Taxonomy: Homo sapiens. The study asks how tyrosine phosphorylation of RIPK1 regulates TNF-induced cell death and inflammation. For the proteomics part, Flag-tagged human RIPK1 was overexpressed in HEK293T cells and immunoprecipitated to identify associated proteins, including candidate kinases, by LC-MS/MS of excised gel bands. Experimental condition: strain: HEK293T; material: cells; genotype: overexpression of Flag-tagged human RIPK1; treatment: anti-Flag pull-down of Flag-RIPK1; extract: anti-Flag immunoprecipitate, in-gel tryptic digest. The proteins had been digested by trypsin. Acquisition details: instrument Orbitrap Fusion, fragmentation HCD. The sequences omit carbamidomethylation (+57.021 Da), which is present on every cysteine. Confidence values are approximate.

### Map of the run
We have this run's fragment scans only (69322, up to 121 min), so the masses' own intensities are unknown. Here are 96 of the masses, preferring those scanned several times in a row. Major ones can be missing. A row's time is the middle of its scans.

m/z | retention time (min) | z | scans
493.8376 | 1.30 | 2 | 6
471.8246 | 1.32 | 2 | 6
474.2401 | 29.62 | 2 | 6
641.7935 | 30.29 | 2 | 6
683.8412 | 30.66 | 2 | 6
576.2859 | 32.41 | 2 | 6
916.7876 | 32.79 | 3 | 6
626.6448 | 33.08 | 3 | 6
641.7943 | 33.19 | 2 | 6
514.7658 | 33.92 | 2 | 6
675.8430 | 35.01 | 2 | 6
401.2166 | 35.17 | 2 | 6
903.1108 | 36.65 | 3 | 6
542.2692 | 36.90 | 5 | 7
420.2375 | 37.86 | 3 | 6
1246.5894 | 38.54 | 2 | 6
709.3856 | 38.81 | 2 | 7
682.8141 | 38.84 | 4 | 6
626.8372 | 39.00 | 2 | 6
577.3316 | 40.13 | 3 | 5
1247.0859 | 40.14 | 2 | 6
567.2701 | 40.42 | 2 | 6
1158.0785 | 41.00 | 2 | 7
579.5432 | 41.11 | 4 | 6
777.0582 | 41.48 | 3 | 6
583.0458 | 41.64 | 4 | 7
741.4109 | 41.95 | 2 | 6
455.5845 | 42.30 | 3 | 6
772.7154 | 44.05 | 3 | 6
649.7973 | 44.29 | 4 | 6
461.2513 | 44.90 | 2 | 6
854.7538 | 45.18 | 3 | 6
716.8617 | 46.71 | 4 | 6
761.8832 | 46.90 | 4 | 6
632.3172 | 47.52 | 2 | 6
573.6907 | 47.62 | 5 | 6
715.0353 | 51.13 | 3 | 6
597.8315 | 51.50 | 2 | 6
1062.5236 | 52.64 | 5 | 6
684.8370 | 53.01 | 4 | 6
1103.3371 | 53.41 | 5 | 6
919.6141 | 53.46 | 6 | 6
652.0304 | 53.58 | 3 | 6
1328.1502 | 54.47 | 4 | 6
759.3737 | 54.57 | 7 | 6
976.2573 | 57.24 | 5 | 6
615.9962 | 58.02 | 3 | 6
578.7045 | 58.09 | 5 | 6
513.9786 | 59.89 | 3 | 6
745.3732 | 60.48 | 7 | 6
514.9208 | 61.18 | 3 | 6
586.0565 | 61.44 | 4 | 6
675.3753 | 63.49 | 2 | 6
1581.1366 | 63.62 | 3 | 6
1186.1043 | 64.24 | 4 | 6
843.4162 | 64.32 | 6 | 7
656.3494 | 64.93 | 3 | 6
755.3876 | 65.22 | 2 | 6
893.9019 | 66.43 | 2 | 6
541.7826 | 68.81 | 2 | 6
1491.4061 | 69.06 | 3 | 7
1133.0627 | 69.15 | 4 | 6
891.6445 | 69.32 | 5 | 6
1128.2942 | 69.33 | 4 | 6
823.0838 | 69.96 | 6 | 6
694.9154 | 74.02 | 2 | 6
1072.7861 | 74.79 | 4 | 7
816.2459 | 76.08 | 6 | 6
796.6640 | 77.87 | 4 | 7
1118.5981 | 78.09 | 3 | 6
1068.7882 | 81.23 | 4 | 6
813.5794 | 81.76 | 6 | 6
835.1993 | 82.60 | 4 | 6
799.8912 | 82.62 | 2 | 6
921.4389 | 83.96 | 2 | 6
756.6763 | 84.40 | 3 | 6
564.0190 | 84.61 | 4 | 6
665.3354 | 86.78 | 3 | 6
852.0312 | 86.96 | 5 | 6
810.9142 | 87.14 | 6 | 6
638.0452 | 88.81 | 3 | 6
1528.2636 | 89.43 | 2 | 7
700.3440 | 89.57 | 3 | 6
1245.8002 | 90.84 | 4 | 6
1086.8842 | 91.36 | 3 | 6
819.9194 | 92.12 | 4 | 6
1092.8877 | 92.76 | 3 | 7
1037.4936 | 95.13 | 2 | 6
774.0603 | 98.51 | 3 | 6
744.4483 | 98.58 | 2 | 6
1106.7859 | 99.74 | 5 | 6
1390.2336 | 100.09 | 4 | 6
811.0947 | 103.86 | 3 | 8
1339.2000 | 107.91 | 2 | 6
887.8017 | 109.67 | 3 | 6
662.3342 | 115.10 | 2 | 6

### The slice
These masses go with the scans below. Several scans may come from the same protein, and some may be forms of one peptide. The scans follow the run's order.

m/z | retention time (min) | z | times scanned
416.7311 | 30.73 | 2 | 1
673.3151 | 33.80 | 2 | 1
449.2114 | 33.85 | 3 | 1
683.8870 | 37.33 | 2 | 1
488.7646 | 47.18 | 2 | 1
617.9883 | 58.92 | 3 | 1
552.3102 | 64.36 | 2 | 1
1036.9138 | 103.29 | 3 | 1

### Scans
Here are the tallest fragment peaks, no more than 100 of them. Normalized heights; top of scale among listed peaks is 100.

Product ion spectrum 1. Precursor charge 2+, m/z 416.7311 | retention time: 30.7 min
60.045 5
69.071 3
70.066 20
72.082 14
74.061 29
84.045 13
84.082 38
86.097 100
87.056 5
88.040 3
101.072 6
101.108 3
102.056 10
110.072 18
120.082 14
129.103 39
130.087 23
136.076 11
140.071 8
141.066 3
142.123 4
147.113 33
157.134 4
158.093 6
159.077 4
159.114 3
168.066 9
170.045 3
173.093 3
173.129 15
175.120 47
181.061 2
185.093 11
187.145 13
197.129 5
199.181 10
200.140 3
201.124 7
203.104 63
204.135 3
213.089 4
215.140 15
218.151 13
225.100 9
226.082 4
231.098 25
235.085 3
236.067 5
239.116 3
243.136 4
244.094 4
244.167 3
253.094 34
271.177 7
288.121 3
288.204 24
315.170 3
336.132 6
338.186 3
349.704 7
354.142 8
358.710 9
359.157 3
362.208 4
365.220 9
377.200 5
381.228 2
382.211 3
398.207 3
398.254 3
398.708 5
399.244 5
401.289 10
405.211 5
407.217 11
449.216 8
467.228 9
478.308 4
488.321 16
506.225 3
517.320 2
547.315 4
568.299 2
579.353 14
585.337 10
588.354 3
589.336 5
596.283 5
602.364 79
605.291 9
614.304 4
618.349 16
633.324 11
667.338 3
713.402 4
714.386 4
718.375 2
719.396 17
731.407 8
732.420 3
Assignments: 86.097: imm. L/I, 602.364: y5, 203.104: a2, 175.120: y1, 74.061: a1, 231.098: b2, 288.204: y2, 488.321: y4, 84.045: imm. E-H2O, 585.337: y5-NH3, 401.289: y3, 102.056: imm. E, 731.407: y6, 271.177: y2-NH3, 158.093: y1-NH3, 60.045: imm. S, 87.056: imm. N, 714.386: y6-NH3, 213.089: b2-H2O, 713.402: y6-H2O, 315.170: NSI internal
Interpretation: TENSILR, 99%
Source protein: CTP synthase 2 (CTPS2, Q9NRF8)

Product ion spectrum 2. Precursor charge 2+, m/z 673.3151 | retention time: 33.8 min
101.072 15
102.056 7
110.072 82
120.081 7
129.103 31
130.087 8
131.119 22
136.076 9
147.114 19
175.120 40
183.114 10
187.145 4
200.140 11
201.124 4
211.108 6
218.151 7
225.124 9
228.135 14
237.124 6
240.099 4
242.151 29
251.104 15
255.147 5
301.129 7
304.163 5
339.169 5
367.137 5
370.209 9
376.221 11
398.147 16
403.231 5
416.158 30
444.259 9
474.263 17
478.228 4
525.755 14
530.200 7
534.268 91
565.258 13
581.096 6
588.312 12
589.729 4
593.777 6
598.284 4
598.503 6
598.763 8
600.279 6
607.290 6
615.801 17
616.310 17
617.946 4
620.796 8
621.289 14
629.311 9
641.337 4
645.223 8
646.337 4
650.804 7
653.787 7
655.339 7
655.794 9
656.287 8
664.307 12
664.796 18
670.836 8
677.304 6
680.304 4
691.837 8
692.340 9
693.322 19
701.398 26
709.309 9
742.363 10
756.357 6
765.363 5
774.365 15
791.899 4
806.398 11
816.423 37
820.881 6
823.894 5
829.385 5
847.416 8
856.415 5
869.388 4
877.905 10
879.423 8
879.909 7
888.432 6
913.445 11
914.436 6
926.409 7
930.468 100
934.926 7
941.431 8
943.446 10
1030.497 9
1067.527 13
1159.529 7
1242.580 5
Assignments: 930.468: y8, 534.268: y9++, 110.072: imm. H, 175.120: y1, 816.423: y7, 416.158: b3, 701.398: y6, 664.796: p-NH3++, 615.801: y10++, 398.147: b3-H2O, 251.104: a2, 228.135: LN internal, 525.755: y9-NH3++, 1067.527: y9, 664.307: p-H2O++, 588.312: y5, 200.140: LN-CO internal, 913.445: y8-NH3, 136.076: imm. Y, 645.223: b5, 301.129: YH internal, 530.200: b4, 102.056: imm. E, 607.290: y10-NH3++, 367.137: HND internal, 403.231: y3, 304.163: y2
Interpretation: DYHNDLNAVER, 99%
Source protein: Kelch-like protein 22 (KLHL22, Q53GT1)
Probably mixed in: LQQVLQM[Oxidation]ESHIQSTSDR (3+), giving 242.151: b2, 370.209: b3, 478.228: y4, 565.258: y5, 693.322: y6, 806.398: y7, 1030.497: y9

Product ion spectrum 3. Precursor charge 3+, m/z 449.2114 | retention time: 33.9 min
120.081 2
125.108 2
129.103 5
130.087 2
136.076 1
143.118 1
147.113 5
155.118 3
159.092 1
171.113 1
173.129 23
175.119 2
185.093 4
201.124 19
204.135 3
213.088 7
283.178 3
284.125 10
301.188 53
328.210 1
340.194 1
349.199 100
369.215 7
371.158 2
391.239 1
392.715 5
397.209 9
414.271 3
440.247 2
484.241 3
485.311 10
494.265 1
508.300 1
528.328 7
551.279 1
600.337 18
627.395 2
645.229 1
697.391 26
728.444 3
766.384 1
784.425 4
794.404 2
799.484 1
Assignments: 175.119: y1, 136.076: imm. Y, 645.229: b5
Interpretation: DYHNDLNAVER, 60%
Source protein: Kelch-like protein 22 (KLHL22, Q53GT1), if the peptide is right
Probably mixed in: LSPDAIPGK (2+), giving 147.113: y1, 201.124: b2, 204.135: y2, 301.188: y3, 414.271: y4, 484.241: b5, 485.311: y5, 600.337: y6, 697.391: y7, 784.425: y8

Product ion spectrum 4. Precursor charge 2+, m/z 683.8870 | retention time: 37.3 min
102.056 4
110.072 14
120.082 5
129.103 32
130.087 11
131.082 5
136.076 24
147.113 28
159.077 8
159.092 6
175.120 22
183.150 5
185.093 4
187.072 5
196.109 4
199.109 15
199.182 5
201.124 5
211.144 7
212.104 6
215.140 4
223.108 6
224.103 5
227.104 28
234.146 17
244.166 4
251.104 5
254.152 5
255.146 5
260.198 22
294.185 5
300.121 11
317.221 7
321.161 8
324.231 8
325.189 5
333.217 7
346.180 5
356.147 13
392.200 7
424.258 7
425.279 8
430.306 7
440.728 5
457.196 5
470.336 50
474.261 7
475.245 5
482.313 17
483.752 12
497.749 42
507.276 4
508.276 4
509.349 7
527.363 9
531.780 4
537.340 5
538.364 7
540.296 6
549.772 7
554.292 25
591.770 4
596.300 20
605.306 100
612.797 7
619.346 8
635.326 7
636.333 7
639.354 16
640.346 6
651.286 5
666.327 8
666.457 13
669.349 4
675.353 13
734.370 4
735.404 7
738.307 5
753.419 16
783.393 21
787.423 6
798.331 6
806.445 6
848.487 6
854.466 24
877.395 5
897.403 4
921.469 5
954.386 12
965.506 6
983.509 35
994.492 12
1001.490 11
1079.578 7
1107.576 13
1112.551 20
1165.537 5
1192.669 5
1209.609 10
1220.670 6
Assignments: 497.749: b8++, 129.103: y1-H2O, 147.113: y1, 554.292: b9++, 260.198: y2, 783.393: b6, 110.072: imm. H, 1107.576: b9, 994.492: b8, 130.087: y1-NH3, 1079.578: a9, 392.200: b6++, 1220.670: b10, 120.082: imm. F, 440.728: b7++, 1192.669: a10, 669.349: b5, 102.056: imm. E
Interpretation: HRFEVNPNLIK, 99%
Source protein: CTP synthase 2 (CTPS2, Q9NRF8)

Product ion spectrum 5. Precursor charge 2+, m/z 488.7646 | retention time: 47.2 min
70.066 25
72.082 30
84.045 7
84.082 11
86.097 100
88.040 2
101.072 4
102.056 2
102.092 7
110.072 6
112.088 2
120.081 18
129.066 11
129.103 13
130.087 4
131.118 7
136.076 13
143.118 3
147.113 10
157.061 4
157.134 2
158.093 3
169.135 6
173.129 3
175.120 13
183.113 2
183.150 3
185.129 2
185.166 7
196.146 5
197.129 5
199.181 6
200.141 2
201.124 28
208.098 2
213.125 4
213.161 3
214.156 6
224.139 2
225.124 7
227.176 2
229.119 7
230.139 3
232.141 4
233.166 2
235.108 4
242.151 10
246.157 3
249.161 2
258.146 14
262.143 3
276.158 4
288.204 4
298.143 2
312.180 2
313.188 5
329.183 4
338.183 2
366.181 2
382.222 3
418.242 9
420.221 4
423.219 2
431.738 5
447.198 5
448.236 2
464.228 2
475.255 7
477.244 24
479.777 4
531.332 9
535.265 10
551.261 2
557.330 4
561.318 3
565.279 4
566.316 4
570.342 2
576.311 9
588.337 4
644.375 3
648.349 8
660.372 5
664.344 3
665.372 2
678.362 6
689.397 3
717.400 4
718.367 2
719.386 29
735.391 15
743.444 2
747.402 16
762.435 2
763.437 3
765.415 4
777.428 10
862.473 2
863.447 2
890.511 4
Assignments: 86.097: imm. L/I, 72.082: imm. V, 201.124: a2, 747.402: y7, 258.146: LGS internal, 175.120: y1, 418.242: y4, 531.332: y5, 84.045: imm. E-H2O, 229.119: b2, 660.372: y6, 158.093: y1-NH3, 102.056: imm. E, 298.143: b3-H2O, 88.040: a1, 112.088: imm. R-NH3
Interpretation: DLSELGSVR isolated at M+1, 75%; alternatively KEALMQEK, 15%
Another sequence also explains some of the peaks.

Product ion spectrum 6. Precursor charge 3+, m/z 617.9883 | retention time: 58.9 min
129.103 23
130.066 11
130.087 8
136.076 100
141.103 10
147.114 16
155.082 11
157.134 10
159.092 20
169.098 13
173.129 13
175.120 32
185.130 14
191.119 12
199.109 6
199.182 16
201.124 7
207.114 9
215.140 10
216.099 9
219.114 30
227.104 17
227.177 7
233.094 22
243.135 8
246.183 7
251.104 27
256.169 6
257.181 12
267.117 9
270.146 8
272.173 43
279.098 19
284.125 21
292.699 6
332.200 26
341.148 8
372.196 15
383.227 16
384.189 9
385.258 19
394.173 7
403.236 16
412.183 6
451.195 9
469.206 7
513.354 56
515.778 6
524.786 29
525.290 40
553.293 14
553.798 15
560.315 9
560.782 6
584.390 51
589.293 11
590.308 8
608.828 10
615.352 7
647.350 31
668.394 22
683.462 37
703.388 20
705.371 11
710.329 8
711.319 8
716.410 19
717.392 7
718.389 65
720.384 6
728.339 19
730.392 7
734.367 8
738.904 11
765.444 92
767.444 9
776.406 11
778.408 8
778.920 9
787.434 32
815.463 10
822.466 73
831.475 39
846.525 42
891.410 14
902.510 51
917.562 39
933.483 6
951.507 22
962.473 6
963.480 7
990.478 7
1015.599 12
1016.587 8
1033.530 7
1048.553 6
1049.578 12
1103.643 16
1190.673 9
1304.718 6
Assignments: 136.076: imm. Y, 513.354: y4, 584.390: y5, 846.525: y7, 525.290: y14+++, 917.562: y8, 683.462: y6, 175.120: y1, 787.434: y14++, 251.104: a2, 284.125: DPA internal, 159.092: imm. W, 703.388: y12++, 279.098: b2, 1103.643: y9, 257.181: y4++, 738.904: y13++, 1190.673: y10, 778.920: y14-NH3++, 384.189: PATN internal, 270.146: PAT internal, 730.392: y13-NH3++, 1304.718: y11, 292.699: y5++
Interpretation: YDPATNSWAYVAPLKR, 99%
Source protein: Kelch-like protein 22 (KLHL22, Q53GT1)
Probably mixed in: LAFSVTNNVIR (2+), giving 185.130: b2, 332.200: b3, 716.410: y6, 902.510: y8, 1049.578: y9

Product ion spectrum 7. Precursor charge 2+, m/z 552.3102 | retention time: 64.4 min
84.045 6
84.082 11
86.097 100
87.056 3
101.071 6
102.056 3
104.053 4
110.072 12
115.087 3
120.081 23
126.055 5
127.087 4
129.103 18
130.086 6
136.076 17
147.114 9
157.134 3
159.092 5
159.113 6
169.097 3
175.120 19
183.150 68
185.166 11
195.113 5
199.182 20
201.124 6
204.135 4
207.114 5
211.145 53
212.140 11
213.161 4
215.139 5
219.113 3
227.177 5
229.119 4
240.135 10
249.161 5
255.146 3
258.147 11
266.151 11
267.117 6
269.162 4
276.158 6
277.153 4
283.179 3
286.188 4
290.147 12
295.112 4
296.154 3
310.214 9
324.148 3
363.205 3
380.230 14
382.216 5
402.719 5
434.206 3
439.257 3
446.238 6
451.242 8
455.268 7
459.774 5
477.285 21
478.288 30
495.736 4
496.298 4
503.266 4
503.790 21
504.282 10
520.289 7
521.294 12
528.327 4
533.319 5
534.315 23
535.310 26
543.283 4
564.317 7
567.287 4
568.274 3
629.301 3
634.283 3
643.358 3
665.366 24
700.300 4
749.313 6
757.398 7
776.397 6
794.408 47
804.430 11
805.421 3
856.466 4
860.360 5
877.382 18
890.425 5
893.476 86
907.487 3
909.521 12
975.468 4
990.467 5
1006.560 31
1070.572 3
Assignments: 86.097: imm. L/I, 893.476: y7, 183.150: a2, 211.145: b2, 794.408: y6, 1006.560: y8, 665.366: y5, 120.081: imm. F, 503.790: y8++, 175.120: y1, 185.166: LV-CO internal, 310.214: b3, 564.317: y4, 84.045: imm. E-H2O, 201.124: VE-CO internal, 776.397: y6-H2O, 215.139: TI internal, 229.119: VE internal, 213.161: LV internal, 102.056: imm. E, 439.257: b4, 434.206: y3-NH3
Interpretation: PLVETIFER, 99%
Source protein: Kinesin-like protein KIF2A (KIF2A, O00139)

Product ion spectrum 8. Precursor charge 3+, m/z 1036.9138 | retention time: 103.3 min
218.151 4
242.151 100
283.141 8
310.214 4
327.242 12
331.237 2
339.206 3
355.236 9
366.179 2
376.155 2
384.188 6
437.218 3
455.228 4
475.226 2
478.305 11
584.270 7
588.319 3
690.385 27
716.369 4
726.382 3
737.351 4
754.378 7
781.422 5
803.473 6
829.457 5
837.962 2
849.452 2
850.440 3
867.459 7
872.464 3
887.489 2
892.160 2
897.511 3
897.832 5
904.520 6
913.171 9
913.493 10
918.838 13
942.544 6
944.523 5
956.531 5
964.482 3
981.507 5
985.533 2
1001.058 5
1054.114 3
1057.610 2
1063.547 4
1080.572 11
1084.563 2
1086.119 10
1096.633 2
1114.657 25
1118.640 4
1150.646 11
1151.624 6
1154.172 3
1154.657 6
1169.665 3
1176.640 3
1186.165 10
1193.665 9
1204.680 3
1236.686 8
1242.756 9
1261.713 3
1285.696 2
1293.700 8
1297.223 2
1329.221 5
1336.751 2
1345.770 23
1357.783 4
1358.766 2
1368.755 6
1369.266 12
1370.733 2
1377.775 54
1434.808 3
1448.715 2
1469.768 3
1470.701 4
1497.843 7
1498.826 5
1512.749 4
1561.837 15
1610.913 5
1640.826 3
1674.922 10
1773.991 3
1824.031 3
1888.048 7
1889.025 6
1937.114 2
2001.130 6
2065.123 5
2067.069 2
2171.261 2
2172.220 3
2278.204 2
Assignments: 242.151: b3, 690.385: y6, 1114.657: y10, 1561.837: y14, 327.242: a4, 1369.266: y26-H2O++ 13C, 1150.646: y21++, 478.305: y4, 1086.119: y20++, 1674.922: y15, 1186.165: y22++, 1242.756: y11, 355.236: b4, 283.141: PAN internal, 1293.700: y24++, 1236.686: y23++, 1888.048: y17, 1497.843: y14-CH4SO, 584.270: PANTAE internal, 904.520: y8, 803.473: y7, 1368.755: y26-H2O++, 384.188: PANT internal, 2001.130: y18, 944.523: y17++, 956.531: y27+++, 781.422: y14++, 829.457: y15-NH3++, 1329.221: y25++, 1001.058: y18++, 1357.783: y12, 455.228: PANTA internal, 218.151: y2, 1118.640: y21-CH4SO++, 1824.031: y17-CH4SO, 1773.991: y16, 1054.114: y20-CH4SO++, 1204.680: b13-NH3, 1434.808: b15, 1261.713: y24-CH4SO++, 331.237: y3, 1057.610: y19++, 1297.223: y25-CH4SO++, 837.962: y15++, 887.489: y16++, 1937.114: y18-CH4SO
Interpretation: GIALPANTAEGLLNVIGM[Oxidation]DKPLTLPDFLAK, 99%
Source protein: Adenosine deaminase (ADA, P00813)

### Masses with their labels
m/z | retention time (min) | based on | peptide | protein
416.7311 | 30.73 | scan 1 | TENSILR | CTPS2
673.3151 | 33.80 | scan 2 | DYHNDLNAVER | KLHL22
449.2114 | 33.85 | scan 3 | DYHNDLNAVER (uncertain) | KLHL22, if the peptide is right
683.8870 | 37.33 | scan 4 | HRFEVNPNLIK | CTPS2
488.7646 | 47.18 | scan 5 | DLSELGSVR isolated at M+1 (uncertain) | -
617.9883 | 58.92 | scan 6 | YDPATNSWAYVAPLKR | KLHL22
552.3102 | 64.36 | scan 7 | PLVETIFER | KIF2A
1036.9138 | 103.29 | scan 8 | GIALPANTAEGLLNVIGM[Oxidation]DKPLTLPDFLAK | ADA

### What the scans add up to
- Scans 1 and 4: 2 peptides of CTP synthase 2 (CTPS2, Q9NRF8). These scans cover residues 459-465 and 480-490 of its 586 residues.
- Scans 2 and 6: 2 peptides of Kelch-like protein 22 (KLHL22, Q53GT1). These scans cover residues 408-434 of its 634 residues. Scan 3 may belong here too.